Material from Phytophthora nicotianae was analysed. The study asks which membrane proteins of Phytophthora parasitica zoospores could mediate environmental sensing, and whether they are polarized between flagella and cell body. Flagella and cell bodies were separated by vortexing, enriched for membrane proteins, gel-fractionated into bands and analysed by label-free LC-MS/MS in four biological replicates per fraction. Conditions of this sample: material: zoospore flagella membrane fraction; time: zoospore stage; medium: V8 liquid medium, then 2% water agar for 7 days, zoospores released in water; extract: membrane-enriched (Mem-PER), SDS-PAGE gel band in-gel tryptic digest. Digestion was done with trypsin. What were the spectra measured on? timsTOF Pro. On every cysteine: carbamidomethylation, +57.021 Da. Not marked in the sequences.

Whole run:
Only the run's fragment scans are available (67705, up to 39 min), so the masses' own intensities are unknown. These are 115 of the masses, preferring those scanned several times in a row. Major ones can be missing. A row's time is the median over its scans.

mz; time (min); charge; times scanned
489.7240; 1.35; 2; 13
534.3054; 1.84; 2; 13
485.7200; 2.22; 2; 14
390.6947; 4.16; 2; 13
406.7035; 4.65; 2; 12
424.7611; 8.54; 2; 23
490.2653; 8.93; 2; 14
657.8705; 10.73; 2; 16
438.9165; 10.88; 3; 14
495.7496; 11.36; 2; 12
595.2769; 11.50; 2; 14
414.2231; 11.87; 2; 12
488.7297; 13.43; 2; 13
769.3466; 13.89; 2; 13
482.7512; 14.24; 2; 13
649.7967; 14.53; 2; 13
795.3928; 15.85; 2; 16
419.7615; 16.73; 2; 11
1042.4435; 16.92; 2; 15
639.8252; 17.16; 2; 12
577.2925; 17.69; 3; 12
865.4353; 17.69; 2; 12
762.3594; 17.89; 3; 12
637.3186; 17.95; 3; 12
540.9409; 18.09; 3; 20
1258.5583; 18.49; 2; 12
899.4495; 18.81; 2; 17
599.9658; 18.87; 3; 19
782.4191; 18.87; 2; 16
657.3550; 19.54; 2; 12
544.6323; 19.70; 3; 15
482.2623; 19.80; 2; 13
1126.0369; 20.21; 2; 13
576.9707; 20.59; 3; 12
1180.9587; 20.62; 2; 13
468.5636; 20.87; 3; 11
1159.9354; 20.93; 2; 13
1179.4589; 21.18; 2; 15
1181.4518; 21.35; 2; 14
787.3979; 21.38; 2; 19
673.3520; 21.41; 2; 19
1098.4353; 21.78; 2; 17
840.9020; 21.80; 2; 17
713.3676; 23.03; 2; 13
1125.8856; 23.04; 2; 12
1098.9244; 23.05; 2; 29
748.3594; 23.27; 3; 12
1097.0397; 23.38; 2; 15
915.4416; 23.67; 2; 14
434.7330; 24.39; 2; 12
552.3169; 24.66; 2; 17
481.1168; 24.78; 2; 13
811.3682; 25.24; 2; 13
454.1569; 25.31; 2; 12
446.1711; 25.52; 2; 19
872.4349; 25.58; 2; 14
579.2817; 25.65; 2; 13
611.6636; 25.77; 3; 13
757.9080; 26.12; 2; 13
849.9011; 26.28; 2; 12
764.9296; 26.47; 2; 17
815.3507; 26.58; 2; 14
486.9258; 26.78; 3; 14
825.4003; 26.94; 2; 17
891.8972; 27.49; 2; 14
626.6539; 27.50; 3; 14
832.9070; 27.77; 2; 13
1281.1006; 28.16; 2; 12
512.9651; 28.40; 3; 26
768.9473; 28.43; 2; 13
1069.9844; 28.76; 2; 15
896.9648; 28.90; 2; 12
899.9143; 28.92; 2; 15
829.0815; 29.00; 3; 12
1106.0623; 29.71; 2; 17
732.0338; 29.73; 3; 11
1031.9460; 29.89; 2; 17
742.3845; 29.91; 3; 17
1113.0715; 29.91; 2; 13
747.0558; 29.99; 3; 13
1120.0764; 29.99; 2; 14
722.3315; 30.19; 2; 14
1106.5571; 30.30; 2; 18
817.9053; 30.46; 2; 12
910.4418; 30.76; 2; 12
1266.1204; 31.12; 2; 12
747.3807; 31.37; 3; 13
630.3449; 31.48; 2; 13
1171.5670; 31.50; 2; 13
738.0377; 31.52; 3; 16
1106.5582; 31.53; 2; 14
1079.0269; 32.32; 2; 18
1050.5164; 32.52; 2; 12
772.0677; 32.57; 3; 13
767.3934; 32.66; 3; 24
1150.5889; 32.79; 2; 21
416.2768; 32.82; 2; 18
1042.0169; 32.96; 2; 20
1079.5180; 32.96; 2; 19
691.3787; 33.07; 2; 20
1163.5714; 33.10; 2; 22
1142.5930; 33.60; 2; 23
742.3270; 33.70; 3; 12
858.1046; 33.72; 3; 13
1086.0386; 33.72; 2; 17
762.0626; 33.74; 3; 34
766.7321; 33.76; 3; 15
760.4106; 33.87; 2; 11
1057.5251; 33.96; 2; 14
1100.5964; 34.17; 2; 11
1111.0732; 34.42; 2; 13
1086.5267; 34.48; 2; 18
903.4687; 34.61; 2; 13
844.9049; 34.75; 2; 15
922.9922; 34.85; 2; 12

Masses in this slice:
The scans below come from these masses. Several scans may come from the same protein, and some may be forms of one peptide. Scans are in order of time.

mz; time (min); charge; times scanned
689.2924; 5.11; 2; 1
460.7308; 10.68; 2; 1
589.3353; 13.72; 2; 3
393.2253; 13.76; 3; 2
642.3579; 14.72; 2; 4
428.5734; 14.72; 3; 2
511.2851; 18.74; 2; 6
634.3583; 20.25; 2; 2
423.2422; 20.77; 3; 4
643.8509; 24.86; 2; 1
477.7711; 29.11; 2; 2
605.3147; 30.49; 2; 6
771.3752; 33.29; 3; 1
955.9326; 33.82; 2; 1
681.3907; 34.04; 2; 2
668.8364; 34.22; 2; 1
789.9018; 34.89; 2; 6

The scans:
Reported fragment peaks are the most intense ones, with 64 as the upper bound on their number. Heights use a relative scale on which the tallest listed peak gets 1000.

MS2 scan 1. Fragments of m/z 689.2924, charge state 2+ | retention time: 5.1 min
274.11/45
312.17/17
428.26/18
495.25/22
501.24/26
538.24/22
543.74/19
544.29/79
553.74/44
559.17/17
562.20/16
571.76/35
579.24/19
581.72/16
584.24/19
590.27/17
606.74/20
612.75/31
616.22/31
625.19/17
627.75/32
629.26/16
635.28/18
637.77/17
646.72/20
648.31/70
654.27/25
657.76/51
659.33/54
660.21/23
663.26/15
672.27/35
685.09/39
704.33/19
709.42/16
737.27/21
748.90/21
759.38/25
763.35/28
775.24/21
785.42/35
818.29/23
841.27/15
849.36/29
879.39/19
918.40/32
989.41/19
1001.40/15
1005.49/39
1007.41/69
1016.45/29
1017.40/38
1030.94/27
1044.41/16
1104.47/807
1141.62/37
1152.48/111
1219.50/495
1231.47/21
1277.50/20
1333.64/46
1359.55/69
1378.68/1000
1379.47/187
Interpreted peaks: 648.31 = y6 | 763.35 = y7 +D | 1007.41 = y9 +ED | 1104.47 = y10 +P | 1219.50 = y11 +D | 274.11 = b3 +SAD | 1231.47 = b12 | 428.26 = y4-H2O | 989.41 = y9-H2O | 543.74 = y10-H2O 2+
Candidate: SADPEDDSDEAVK
Certainty: 0.99
Not ruled out: none close
Source protein: Protein disulfide-isomerase (L915_20410, W2HVF7)

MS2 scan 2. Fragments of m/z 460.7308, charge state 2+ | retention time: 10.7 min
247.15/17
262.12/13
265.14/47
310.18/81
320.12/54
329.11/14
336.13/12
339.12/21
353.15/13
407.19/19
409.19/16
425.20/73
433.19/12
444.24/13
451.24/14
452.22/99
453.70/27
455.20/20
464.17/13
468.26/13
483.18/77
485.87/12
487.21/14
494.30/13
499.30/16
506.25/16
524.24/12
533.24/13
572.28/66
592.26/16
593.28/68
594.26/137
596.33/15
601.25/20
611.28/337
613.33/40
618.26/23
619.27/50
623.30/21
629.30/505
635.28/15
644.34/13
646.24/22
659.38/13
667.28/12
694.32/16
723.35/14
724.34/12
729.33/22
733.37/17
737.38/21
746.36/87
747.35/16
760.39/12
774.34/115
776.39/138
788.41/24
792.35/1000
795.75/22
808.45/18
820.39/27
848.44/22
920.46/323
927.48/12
Interpreted peaks: 310.18 = y2 +YK | 425.20 = y3 +D | 572.28 = y4 +F | 629.30 = y5 +G | 792.35 = y6 +Y | 611.28 = b5 | 774.34 = b6 +Y | 407.19 = y3-H2O | 593.28 = b5-H2O | 594.26 = b5-NH3 | 452.22 = p-NH3 2+ | 920.46 = p | 320.12 = internal-GFD
Candidate: KYGFDYK
Certainty: 0.99
Not ruled out: none close
Source protein: Protein disulfide-isomerase (L915_20410, W2HVF7)

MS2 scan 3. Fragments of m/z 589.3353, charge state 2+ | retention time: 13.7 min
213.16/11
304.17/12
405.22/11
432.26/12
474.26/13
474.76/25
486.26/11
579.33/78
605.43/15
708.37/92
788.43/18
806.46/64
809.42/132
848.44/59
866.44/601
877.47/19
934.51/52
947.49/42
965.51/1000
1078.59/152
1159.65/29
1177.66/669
Interpreted peaks: 432.26 = y3 +EKR | 579.33 = y4 +F | 708.37 = y5 +E | 809.42 = y6 +T | 405.22 = y6 2+ | 866.44 = y7 +G | 965.51 = y8 +V | 1078.59 = y9 +I | 213.16 = b2 +VI | 848.44 = y7-H2O | 947.49 = y8-H2O | 474.26 = y8-H2O 2+ | 1177.66 = p
Candidate: VIVGTEFEKR
Certainty: 0.99
Not ruled out: none close
Source protein: Protein disulfide-isomerase (L915_20410, W2HVF7)

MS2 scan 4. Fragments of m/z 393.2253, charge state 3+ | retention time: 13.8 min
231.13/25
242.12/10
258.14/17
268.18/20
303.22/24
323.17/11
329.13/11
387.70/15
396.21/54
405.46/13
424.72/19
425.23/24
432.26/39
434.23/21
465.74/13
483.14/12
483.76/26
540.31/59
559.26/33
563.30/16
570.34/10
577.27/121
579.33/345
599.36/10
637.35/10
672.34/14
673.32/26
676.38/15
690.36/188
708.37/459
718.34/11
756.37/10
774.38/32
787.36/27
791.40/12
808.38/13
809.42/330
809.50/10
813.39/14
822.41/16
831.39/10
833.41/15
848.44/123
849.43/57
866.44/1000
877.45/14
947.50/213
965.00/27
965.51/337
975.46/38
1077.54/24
Same neutral mass as scan 3, in a different charge state and at about the same time. The peaks in common include scan 3's y3, y4, y5, y6, y7 and y8.
Interpreted peaks: 303.22 = y2 +KR | 432.26 = y3 +E | 579.33 = y4 +F | 708.37 = y5 +E | 809.42 = y6 +T | 866.44 = y7 +G | 965.51 = y8 +V | 690.36 = y5-H2O | 396.21 = y6-H2O 2+ | 848.44 = y7-H2O | 424.72 = y7-H2O 2+ | 947.50 = y8-H2O | 258.14 = internal-EK
Candidate: VIVGTEFEKR
Certainty: 0.99
Not ruled out: none close
Source protein: Protein disulfide-isomerase (L915_20410, W2HVF7)

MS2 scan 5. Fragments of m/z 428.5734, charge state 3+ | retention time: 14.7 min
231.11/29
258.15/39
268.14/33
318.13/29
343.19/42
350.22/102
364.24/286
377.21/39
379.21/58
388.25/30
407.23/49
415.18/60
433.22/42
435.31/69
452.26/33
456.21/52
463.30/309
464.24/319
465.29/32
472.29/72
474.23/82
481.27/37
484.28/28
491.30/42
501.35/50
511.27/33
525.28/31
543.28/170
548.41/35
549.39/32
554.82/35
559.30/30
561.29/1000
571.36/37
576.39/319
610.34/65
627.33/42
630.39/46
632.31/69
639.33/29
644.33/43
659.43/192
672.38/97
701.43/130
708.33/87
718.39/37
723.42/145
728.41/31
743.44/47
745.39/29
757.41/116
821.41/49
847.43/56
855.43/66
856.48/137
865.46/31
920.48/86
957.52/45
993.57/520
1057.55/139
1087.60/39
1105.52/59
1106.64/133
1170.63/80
Interpreted peaks: 377.21 = y3 +TEK | 464.24 = y4 +S | 561.29 = y5 +P | 708.33 = y6 +M(+15.99) | 821.41 = y7 +I | 920.48 = y8 +V | 1057.55 = y9 +H | 1170.63 = y10 +L | 364.24 = b3 +LLH | 463.30 = b4 +V | 576.39 = b5 +I | 723.42 = b6 +M(+15.99) | 258.15 = y2-H2O | 543.28 = y5-H2O | 644.33 = y6-CH4SO | 757.41 = y7-CH4SO | 856.48 = y8-CH4SO | 659.43 = b6-CH4SO | 435.31 = a4 | 318.13 = internal-STE | 350.22 = internal-LHV
Candidate: LLHVIM(+15.99)PSTEK
Certainty: 0.99
Not ruled out: none close
Source protein: Protein disulfide-isomerase (L915_20410, W2HVF7)

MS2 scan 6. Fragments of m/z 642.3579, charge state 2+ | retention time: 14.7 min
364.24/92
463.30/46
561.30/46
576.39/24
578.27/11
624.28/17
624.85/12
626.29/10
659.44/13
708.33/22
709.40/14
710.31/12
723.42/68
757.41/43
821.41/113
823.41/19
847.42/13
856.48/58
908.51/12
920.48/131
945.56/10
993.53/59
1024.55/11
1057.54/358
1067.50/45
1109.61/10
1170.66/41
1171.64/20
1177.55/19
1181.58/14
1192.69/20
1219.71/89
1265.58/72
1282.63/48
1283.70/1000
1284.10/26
Same neutral mass as scan 5, at another charge and at about the same time. The peaks in common include scan 5's b3, b4, b5, b6, y6, y7, y8 and y9.
Interpreted peaks: 708.33 = y6 | 821.41 = y7 +I | 920.48 = y8 +V | 1057.54 = y9 +H | 364.24 = b3 +LLH | 463.30 = b4 +V | 576.39 = b5 +I | 723.42 = b6 +M(+15.99) | 757.41 = y7-CH4SO | 856.48 = y8-CH4SO | 993.53 = y9-CH4SO | 1283.70 = p
Candidate: LLHVIM(+15.99)PSTEK
Certainty: 0.99
Not ruled out: none close
Source protein: Protein disulfide-isomerase (L915_20410, W2HVF7)

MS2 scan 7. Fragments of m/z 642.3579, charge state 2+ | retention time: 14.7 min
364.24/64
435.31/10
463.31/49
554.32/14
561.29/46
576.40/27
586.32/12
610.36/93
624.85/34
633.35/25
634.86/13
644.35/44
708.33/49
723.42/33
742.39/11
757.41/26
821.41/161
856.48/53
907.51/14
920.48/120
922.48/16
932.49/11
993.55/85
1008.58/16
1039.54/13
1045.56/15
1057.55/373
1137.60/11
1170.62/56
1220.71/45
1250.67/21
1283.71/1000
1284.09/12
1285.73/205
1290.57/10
Same precursor as scan 6 and at about the same time. Shared peaks include scan 6's b3, b4, b5, b6, y6, y7, y8 and y9.
Interpreted peaks: 561.29 = y5 | 708.33 = y6 +M(+15.99) | 821.41 = y7 +I | 920.48 = y8 +V | 1057.55 = y9 +H | 1170.62 = y10 +L | 364.24 = b3 +LLH | 463.31 = b4 +V | 576.40 = b5 +I | 723.42 = b6 +M(+15.99) | 907.51 = b8 +PS | 1137.60 = b10 +TE | 757.41 = y7-CH4SO | 856.48 = y8-CH4SO | 993.55 = y9-CH4SO | 1039.54 = y9-H2O | 435.31 = a4 | 610.36 = p-CH4SO 2+ | 633.35 = p-H2O 2+ | 1283.71 = p
Candidate: LLHVIM(+15.99)PSTEK
Certainty: 0.99
Not ruled out: none close
Source protein: Protein disulfide-isomerase (L915_20410, W2HVF7)

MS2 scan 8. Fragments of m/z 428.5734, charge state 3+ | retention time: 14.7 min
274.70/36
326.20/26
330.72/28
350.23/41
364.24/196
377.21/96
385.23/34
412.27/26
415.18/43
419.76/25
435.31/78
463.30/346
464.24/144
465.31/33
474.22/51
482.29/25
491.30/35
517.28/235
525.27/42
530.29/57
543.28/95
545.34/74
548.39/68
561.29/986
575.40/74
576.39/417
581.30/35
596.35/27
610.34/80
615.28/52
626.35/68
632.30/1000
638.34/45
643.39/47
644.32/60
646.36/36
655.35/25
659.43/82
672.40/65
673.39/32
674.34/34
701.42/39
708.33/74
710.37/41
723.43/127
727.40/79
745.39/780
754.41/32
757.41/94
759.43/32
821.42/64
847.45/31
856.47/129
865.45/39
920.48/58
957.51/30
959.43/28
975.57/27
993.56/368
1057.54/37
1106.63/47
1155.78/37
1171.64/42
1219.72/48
The same precursor as scan 5 and at about the same time. Shared peaks include scan 5's b6, y3, y4, y5, y6, y7, y8 and y9.
Interpreted peaks: 377.21 = y3 +TEK | 464.24 = y4 +S | 561.29 = y5 +P | 708.33 = y6 +M(+15.99) | 821.42 = y7 +I | 920.48 = y8 +V | 1057.54 = y9 +H | 364.24 = b3 +LLH | 463.30 = b4 +V | 576.39 = b5 +I | 723.43 = b6 +M(+15.99) | 543.28 = y5-H2O | 757.41 = y7-CH4SO | 1106.63 = y10-CH4SO | 659.43 = b6-CH4SO | 435.31 = a4 | 415.18 = internal-PSTE
Candidate: LLHVIM(+15.99)PSTEK
Certainty: 0.99
Not ruled out: none close
Source protein: Protein disulfide-isomerase (L915_20410, W2HVF7)

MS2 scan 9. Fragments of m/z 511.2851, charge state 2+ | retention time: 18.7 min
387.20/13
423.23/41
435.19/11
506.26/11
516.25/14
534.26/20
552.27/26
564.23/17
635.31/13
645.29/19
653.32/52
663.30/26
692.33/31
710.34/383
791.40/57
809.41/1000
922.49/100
Compared with scan 4, the neutral mass is about 156.10 Da lighter. Moved by the same mass: scan 4's y4 to 423.23 (y3 here), y5 to 552.27 (y4 here), y6 to 653.32 (y5 here), y7 to 710.34 (y6 here), y8 to 809.41 (y7 here).
Interpreted peaks: 423.23 = y3 +FEK | 552.27 = y4 +E | 653.32 = y5 +T | 710.34 = y6 +G | 809.41 = y7 +V | 922.49 = y8 +I | 534.26 = y4-H2O | 635.31 = y5-H2O | 692.33 = y6-H2O | 791.40 = y7-H2O | 435.19 = internal-GTEF
Candidate: VIVGTEFEK
Certainty: 0.99
Not ruled out: none close
Source protein: Protein disulfide-isomerase (L915_20410, W2HVF7)

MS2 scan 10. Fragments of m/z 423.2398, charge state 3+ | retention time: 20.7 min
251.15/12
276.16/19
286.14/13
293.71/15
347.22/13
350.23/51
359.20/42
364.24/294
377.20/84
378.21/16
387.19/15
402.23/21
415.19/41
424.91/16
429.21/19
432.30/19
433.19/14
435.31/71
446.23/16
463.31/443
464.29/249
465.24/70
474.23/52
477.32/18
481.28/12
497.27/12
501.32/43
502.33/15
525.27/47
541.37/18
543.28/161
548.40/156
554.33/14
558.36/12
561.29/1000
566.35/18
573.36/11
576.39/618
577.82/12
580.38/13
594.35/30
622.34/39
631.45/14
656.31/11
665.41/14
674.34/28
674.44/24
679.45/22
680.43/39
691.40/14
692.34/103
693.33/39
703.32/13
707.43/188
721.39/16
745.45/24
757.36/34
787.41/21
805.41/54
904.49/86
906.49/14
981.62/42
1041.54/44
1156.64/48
Compared with scan 5, the neutral mass is about 16.00 Da lighter. Recurring here: scan 5's b3, b4, b5, y3 and y5. Shifted by that mass: scan 5's b6 to 707.43, y6 to 692.34, y7 to 805.41, y8 to 904.49, y9 to 1041.54.
Interpreted peaks: 276.16 = y2 +EK | 377.20 = y3 +T | 561.29 = y5 +PS | 692.34 = y6 +M | 805.41 = y7 +I | 904.49 = y8 +V | 1041.54 = y9 +H | 577.82 = y10 2+ +L | 364.24 = b3 +LLH | 463.31 = b4 +V | 576.39 = b5 +I | 707.43 = b6 +M | 359.20 = y3-H2O | 446.23 = y4-H2O | 543.28 = y5-H2O | 787.41 = y7-H2O | 435.31 = a4 | 548.40 = a5 | 251.15 = internal-LH | 286.14 = internal-PST | 415.19 = internal-PSTE
Candidate: LLHVIMPSTEK
Certainty: 0.99
Not ruled out: none close
Source protein: Protein disulfide-isomerase (L915_20410, W2HVF7)

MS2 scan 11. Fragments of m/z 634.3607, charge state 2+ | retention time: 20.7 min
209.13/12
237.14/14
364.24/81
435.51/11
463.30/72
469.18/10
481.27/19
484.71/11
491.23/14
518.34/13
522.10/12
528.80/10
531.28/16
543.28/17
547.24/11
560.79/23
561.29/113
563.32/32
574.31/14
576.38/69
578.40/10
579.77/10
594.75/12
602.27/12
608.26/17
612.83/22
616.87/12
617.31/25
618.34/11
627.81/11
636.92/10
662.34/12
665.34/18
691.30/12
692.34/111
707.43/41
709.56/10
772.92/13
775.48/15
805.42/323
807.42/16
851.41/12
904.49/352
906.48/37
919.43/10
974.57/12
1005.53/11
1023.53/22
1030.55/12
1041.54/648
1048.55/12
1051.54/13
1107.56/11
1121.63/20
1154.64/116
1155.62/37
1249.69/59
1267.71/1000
Same neutral mass as scan 10, at another charge and at about the same time. The peaks in common include that scan's b3, b4, b6, y5, y6, y7, y8 and y9.
Interpreted peaks: 561.29 = y5 | 692.34 = y6 +M | 805.42 = y7 +I | 904.49 = y8 +V | 1041.54 = y9 +H | 1154.64 = y10 +L | 364.24 = b3 +LLH | 463.30 = b4 +V | 707.43 = b6 +IM | 543.28 = y5-H2O | 1023.53 = y9-H2O | 974.57 = b9-H2O | 1267.71 = p | 237.14 = internal-HV
Candidate: LLHVIMPSTEK
Certainty: 0.99
Not ruled out: none close
Source protein: Protein disulfide-isomerase (L915_20410, W2HVF7)

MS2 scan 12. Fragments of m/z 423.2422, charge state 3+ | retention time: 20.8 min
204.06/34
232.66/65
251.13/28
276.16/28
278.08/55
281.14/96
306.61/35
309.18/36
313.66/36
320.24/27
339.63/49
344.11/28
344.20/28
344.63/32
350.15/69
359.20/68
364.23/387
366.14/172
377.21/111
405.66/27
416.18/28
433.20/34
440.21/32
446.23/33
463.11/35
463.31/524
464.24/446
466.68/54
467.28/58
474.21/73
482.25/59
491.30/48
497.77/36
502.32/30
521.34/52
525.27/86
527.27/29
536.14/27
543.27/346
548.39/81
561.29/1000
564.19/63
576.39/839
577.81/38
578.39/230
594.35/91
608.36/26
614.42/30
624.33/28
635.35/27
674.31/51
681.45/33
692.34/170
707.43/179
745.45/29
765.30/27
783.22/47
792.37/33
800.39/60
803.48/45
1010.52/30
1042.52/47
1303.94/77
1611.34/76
The same neutral mass as scan 11, in a different charge state and at about the same time. The peaks in common include that scan's b3, b6, y5 and y6.
Interpreted peaks: 276.16 = y2 +EK | 377.21 = y3 +T | 464.24 = y4 +S | 561.29 = y5 +P | 281.14 = y5 2+ | 692.34 = y6 +M | 577.81 = y10 2+ | 364.23 = b3 +LLH | 576.39 = b5 +VI | 707.43 = b6 +M | 359.20 = y3-H2O | 543.27 = y5-H2O | 674.31 = y6-H2O | 548.39 = a5 | 344.20 = internal-VIM
Candidate: LLHVIMPSTEK
Certainty: 0.99
Not ruled out: none close
Source protein: Protein disulfide-isomerase (L915_20410, W2HVF7)

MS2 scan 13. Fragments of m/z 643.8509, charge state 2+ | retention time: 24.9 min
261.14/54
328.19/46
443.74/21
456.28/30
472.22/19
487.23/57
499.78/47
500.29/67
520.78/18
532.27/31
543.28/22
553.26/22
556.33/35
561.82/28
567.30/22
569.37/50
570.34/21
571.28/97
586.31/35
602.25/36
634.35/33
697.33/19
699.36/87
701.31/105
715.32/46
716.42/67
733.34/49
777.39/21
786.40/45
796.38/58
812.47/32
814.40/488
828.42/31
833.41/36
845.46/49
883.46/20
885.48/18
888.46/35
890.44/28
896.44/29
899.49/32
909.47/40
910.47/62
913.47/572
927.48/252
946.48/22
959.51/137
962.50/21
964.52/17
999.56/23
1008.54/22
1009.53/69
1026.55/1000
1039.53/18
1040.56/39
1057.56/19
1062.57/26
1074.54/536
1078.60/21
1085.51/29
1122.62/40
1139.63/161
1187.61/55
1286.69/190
Interpreted peaks: 261.14 = y2 +LE | 716.42 = y6 | 845.46 = y7 +E | 959.51 = y8 +N | 1074.54 = y9 +D | 1187.61 = y10 +I | 328.19 = b3 +VID | 571.28 = b5 +NE | 699.36 = b6 +K | 814.40 = b7 +D | 913.47 = b8 +V | 1026.55 = b9 +L | 1139.63 = b10 +L | 796.38 = b7-H2O | 896.44 = b8-NH3 | 1008.54 = b9-H2O | 1009.53 = b9-NH3 | 1122.62 = b10-NH3 | 543.28 = a5 | 786.40 = a7 | 1286.69 = p | 456.28 = internal-KDVL
Candidate: VIDNEKDVLLE
Certainty: 0.99
Not ruled out: none close
Source protein: Protein disulfide-isomerase (L915_20410, W2HVF7)

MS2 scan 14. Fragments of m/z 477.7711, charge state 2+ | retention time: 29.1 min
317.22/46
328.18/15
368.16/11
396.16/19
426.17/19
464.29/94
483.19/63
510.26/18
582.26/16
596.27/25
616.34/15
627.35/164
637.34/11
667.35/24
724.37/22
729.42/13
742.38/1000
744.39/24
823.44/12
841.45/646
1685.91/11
Interpreted peaks: 317.22 = y3 +GLK | 464.29 = y4 +F | 627.35 = y5 +Y | 742.38 = y6 +D | 841.45 = y7 +V | 328.18 = b3 +IVD | 724.37 = y6-H2O | 823.44 = y7-H2O | 426.17 = internal-DYF | 483.19 = internal-DYFG
Candidate: IVDYFGLK
Certainty: 0.99
Not ruled out: none close
Source protein: Protein disulfide-isomerase (L915_20410, W2HVF7)

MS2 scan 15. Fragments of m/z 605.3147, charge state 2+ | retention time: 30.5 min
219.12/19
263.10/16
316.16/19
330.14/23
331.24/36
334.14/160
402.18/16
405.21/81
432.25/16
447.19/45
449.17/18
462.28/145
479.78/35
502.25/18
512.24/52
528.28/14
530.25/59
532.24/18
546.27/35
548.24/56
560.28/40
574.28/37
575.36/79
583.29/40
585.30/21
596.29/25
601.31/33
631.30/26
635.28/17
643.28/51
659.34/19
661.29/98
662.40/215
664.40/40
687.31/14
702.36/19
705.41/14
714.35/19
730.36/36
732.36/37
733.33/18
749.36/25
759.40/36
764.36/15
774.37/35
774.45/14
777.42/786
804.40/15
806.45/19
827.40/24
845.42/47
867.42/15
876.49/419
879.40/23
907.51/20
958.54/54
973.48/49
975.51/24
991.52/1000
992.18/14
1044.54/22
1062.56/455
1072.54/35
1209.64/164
Interpreted peaks: 462.28 = y4 | 575.36 = y5 +I | 662.40 = y6 +S | 777.42 = y7 +D | 876.49 = y8 +V | 991.52 = y9 +D | 1062.56 = y10 +A | 334.14 = b3 +FAD | 548.24 = b5 +VD | 635.28 = b6 +S | 879.40 = b8 +IM | 1044.54 = y10-H2O | 447.19 = internal-DSIM
Candidate: FADVDSIMIAK
Certainty: 0.99
Not ruled out: none close
Source protein: Protein disulfide-isomerase (L915_20410, W2HVF7)

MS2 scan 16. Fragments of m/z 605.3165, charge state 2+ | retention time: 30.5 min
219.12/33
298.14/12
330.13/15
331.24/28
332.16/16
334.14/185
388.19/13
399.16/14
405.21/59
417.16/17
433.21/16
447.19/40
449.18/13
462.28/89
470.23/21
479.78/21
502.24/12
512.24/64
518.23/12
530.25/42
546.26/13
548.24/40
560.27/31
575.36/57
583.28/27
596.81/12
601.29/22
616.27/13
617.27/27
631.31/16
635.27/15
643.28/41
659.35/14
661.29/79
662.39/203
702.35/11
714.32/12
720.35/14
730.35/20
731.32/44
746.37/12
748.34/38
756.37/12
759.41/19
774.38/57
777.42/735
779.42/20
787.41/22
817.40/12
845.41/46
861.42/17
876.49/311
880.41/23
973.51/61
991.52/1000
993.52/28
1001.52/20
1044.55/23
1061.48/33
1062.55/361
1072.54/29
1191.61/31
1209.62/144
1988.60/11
Same precursor as scan 15 and at about the same time. Shared peaks include that scan's b6, y4, y5, y6, y7, y8, y9 and y10.
Interpreted peaks: 331.24 = y3 +IAK | 462.28 = y4 +M | 575.36 = y5 +I | 662.39 = y6 +S | 777.42 = y7 +D | 876.49 = y8 +V | 991.52 = y9 +D | 1062.55 = y10 +A | 219.12 = b2 +FA | 334.14 = b3 +D | 433.21 = b4 +V | 548.24 = b5 +D | 635.27 = b6 +S | 759.41 = y7-H2O | 973.51 = y9-H2O | 1044.55 = y10-H2O | 730.35 = b7-H2O | 405.21 = a4 | 596.81 = p-NH3 2+ | 1209.62 = p | 330.13 = internal-DVD | 417.16 = internal-DVDS | 447.19 = internal-DSIM
Candidate: FADVDSIMIAK
Certainty: 0.99
Not ruled out: none close
Source protein: Protein disulfide-isomerase (L915_20410, W2HVF7)

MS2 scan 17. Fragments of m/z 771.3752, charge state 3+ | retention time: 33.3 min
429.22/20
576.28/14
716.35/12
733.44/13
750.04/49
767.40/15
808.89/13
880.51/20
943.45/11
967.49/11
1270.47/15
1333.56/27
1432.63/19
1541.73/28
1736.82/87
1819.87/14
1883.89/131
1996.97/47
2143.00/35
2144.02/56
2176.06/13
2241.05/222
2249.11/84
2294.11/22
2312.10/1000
Interpreted peaks: 767.40 = y7 | 1736.82 = y16 | 1883.89 = y17 +F | 1996.97 = y18 +I | 2144.02 = y19 +M(+15.99) | 2241.05 = y20 +P | 429.22 = b4 | 576.28 = b5 +F | 1333.56 = b12 | 1432.63 = b13 +V | 808.89 = b15 2+ +LA | 750.04 = p-CH4SO 3+ | 2312.10 = p
Candidate: APM(+15.99)IFGGEM(+15.99)TEHVLAFVDTSK
Certainty: 0.90
Not ruled out: none close
Source protein: Protein disulfide-isomerase (L915_20410, W2HVF7)

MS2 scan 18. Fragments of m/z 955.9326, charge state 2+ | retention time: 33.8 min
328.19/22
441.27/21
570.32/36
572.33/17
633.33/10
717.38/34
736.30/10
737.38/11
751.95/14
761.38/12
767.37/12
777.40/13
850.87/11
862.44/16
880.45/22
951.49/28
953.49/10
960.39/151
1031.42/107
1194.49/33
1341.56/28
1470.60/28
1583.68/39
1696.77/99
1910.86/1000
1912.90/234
Interpreted peaks: 960.39 = y7 | 1031.42 = y8 +A | 1194.49 = y9 +Y | 1341.56 = y10 +F | 1470.60 = y11 +E | 1583.68 = y12 +L | 1696.77 = y13 +L | 328.19 = b3 +DVL | 441.27 = b4 +L | 570.32 = b5 +E | 717.38 = b6 +F | 880.45 = b7 +Y | 951.49 = b8 +A | 862.44 = b7-H2O | 1910.86 = p
Candidate: DVLLEFYAPW(+15.99)CGHCK
Certainty: 0.55
Not ruled out: DVLLEFYAPWCGH(+15.99)CK - 0.10; DVLLEFYAP(+15.99)WCGHCK - 0.05; something unlisted - 0.30
The site of the modification is ambiguous.
Source protein: Protein disulfide-isomerase (L915_20410, W2HVF7), if the peptide is right

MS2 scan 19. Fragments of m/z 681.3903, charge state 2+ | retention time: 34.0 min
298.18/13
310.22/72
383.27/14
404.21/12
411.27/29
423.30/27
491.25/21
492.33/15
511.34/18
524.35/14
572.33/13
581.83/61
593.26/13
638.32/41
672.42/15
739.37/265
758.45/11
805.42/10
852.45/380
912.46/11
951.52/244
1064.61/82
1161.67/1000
Interpreted peaks: 404.21 = y3 +QEK | 491.25 = y4 +S | 638.32 = y5 +F | 739.37 = y6 +T | 852.45 = y7 +I | 951.52 = y8 +V | 1064.61 = y9 +L | 1161.67 = y10 +P | 298.18 = b3 +SLP | 411.27 = b4 +L | 572.33 = y10-H2O 2+ | 383.27 = a4 | 310.22 = internal-PLV | 423.30 = internal-LPLV | 524.35 = internal-PLVIT
Candidate: SLPLVITFSQEK
Certainty: 0.99
Not ruled out: none close
Source protein: Protein disulfide-isomerase (L915_20410, W2HVF7)

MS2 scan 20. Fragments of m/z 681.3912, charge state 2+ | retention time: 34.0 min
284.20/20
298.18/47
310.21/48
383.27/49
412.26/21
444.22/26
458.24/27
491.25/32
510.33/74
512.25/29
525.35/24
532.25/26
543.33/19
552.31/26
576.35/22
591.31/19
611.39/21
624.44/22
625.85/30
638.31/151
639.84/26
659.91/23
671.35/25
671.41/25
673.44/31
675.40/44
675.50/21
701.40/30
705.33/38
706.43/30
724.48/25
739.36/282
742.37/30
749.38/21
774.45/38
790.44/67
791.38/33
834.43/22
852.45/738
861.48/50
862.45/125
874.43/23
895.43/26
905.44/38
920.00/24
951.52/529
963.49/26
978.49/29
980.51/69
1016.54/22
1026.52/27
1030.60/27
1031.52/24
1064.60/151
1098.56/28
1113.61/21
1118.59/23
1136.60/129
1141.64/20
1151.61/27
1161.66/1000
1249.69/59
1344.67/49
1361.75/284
The same precursor as scan 19 and at about the same time. Recurring here: that scan's b3, y4, y5, y6, y7, y8, y9 and y10.
Interpreted peaks: 491.25 = y4 | 638.31 = y5 +F | 739.36 = y6 +T | 852.45 = y7 +I | 951.52 = y8 +V | 1064.60 = y9 +L | 1161.66 = y10 +P | 298.18 = b3 +SLP | 510.33 = b5 +LV | 834.43 = y7-H2O | 310.21 = internal-PLV
Candidate: SLPLVITFSQEK
Certainty: 0.99
Not ruled out: none close
Source protein: Protein disulfide-isomerase (L915_20410, W2HVF7)

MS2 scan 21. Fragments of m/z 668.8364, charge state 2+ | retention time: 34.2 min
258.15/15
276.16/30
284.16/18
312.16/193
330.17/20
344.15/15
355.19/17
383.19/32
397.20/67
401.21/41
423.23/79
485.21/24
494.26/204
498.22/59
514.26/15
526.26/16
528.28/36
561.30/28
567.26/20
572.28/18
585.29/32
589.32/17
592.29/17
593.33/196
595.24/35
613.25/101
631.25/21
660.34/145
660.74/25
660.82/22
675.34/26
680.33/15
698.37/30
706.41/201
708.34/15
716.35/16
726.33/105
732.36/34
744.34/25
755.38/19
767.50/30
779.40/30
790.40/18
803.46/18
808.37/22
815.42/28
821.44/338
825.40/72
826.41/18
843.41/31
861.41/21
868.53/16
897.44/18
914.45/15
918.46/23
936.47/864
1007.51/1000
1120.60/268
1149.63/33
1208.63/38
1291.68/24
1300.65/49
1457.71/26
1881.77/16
Interpreted peaks: 276.16 = y2 +EK | 423.23 = y3 +F | 494.26 = y4 +A | 593.33 = y5 +V | 706.41 = y6 +L | 821.44 = y7 +D | 936.47 = y8 +D | 1007.51 = y9 +A | 1120.60 = y10 +L | 401.21 = b4 | 631.25 = b6 +DD | 744.34 = b7 +L | 843.41 = b8 +V | 914.45 = b9 +A | 258.15 = y2-H2O | 918.46 = y8-H2O | 312.16 = b3-H2O | 383.19 = b4-H2O | 498.22 = b5-H2O | 613.25 = b6-H2O | 726.33 = b7-H2O | 825.40 = b8-H2O | 716.35 = a7 | 815.42 = a8
Candidate: ESLADDLVAFEK
Certainty: 0.99
Not ruled out: none close
Source protein: Protein disulfide-isomerase (L915_20410, W2HVF7)

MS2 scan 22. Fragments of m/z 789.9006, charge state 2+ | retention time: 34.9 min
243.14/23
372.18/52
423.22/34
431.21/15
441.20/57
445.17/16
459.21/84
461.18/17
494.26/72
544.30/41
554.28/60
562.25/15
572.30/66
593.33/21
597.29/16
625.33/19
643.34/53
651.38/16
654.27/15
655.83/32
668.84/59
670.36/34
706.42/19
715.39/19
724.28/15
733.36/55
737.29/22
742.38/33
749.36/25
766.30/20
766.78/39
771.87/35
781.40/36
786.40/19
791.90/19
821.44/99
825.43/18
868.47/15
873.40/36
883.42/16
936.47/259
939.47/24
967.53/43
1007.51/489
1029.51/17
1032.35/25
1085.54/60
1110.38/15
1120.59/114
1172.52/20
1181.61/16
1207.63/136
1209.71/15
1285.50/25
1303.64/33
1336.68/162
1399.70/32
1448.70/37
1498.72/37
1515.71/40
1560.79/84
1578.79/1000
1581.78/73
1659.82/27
Against scan 21, the neutral mass is about 242.13 Da heavier. Recurring here: that scan's y3, y4, y5, y6, y7, y8, y9 and y10. Moved by the same mass: that scan's b4 to 643.34 (b6 here), b6 to 873.40 (b8 here), b8 to 1085.54 (b10 here).
Interpreted peaks: 423.22 = y3 +FEK | 494.26 = y4 +A | 593.33 = y5 +V | 706.42 = y6 +L | 821.44 = y7 +D | 936.47 = y8 +D | 1007.51 = y9 +A | 1120.59 = y10 +L | 1207.63 = y11 +S | 1336.68 = y12 +E | 668.84 = y12 2+ | 733.36 = y13 2+ +E | 243.14 = b2 +IE | 372.18 = b3 +E | 459.21 = b4 +S | 572.30 = b5 +L | 643.34 = b6 +A | 873.40 = b8 +DD | 1085.54 = b10 +LV | 1303.64 = b12 +AF | 1448.70 = y13-NH3 | 441.20 = b4-H2O | 554.28 = b5-H2O | 625.33 = b6-H2O | 544.30 = a5 | 781.40 = p-NH3 2+
Candidate: IEESLADDLVAFEK
Certainty: 0.99
Not ruled out: none close
Source protein: Protein disulfide-isomerase (L915_20410, W2HVF7)

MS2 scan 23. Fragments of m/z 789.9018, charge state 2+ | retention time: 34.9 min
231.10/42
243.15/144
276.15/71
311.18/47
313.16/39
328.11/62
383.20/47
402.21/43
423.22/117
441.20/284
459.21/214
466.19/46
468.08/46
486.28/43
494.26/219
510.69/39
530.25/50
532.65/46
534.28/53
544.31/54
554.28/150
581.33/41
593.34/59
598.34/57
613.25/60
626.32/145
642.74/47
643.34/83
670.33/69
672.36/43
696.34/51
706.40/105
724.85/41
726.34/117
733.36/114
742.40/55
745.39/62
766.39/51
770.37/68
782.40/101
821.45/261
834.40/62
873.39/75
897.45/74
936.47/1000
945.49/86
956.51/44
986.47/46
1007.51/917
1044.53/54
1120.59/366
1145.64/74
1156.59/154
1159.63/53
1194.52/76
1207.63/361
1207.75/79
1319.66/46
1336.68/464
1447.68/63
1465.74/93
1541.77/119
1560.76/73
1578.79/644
Same precursor as scan 22 and at about the same time. Recurring here: scan 22's y5, y7, y8, y9, y10, y11, y12 and y13 2+.
Interpreted peaks: 276.15 = y2 +EK | 423.22 = y3 +F | 494.26 = y4 +A | 593.34 = y5 +V | 821.45 = y7 +DL | 936.47 = y8 +D | 1007.51 = y9 +A | 1120.59 = y10 +L | 1207.63 = y11 +S | 1336.68 = y12 +E | 733.36 = y13 2+ +E | 459.21 = b4 | 643.34 = b6 +LA | 873.39 = b8 +DD | 986.47 = b9 +L | 1156.59 = b11 +VA | 1319.66 = y12-NH3 | 1447.68 = y13-H2O | 724.85 = y13-NH3 2+ | 441.20 = b4-H2O | 554.28 = b5-H2O
Candidate: IEESLADDLVAFEK
Certainty: 0.99
Not ruled out: none close
Source protein: Protein disulfide-isomerase (L915_20410, W2HVF7)

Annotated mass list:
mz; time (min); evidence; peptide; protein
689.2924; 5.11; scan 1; SADPEDDSDEAVK; Protein disulfide-isomerase (W2HVF7)
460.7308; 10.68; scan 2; KYGFDYK; Protein disulfide-isomerase (W2HVF7)
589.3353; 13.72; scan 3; VIVGTEFEKR; Protein disulfide-isomerase (W2HVF7)
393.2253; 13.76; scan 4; VIVGTEFEKR; Protein disulfide-isomerase (W2HVF7)
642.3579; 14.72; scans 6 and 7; LLHVIM(+15.99)PSTEK; Protein disulfide-isomerase (W2HVF7)
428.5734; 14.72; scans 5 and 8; LLHVIM(+15.99)PSTEK; Protein disulfide-isomerase (W2HVF7)
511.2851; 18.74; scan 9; VIVGTEFEK; Protein disulfide-isomerase (W2HVF7)
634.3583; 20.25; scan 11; LLHVIMPSTEK; Protein disulfide-isomerase (W2HVF7)
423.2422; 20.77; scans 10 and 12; LLHVIMPSTEK; Protein disulfide-isomerase (W2HVF7)
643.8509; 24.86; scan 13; VIDNEKDVLLE; Protein disulfide-isomerase (W2HVF7)
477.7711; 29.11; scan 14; IVDYFGLK; Protein disulfide-isomerase (W2HVF7)
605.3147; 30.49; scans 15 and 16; FADVDSIMIAK; Protein disulfide-isomerase (W2HVF7)
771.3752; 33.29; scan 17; APM(+15.99)IFGGEM(+15.99)TEHVLAFVDTSK; Protein disulfide-isomerase (W2HVF7)
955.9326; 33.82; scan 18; DVLLEFYAPW(+15.99)CGHCK (uncertain); Protein disulfide-isomerase (W2HVF7), if the peptide is right
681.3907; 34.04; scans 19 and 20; SLPLVITFSQEK; Protein disulfide-isomerase (W2HVF7)
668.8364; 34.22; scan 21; ESLADDLVAFEK; Protein disulfide-isomerase (W2HVF7)
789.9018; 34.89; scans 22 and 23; IEESLADDLVAFEK; Protein disulfide-isomerase (W2HVF7)

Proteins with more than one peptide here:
- Scans 1, 2, 3, 4, 5, 6, 7, 8, 9, 10, 11, 12, 13, 14, 15, 16, 17, 19, 20, 21, 22 and 23: 12 peptides of Protein disulfide-isomerase (L915_20410, W2HVF7). These scans cover residues 237-269, 290-300, 302-309, 327-333, 341-354, 367-400 and 423-433 of its 521 residues. Scan 18 may belong here too.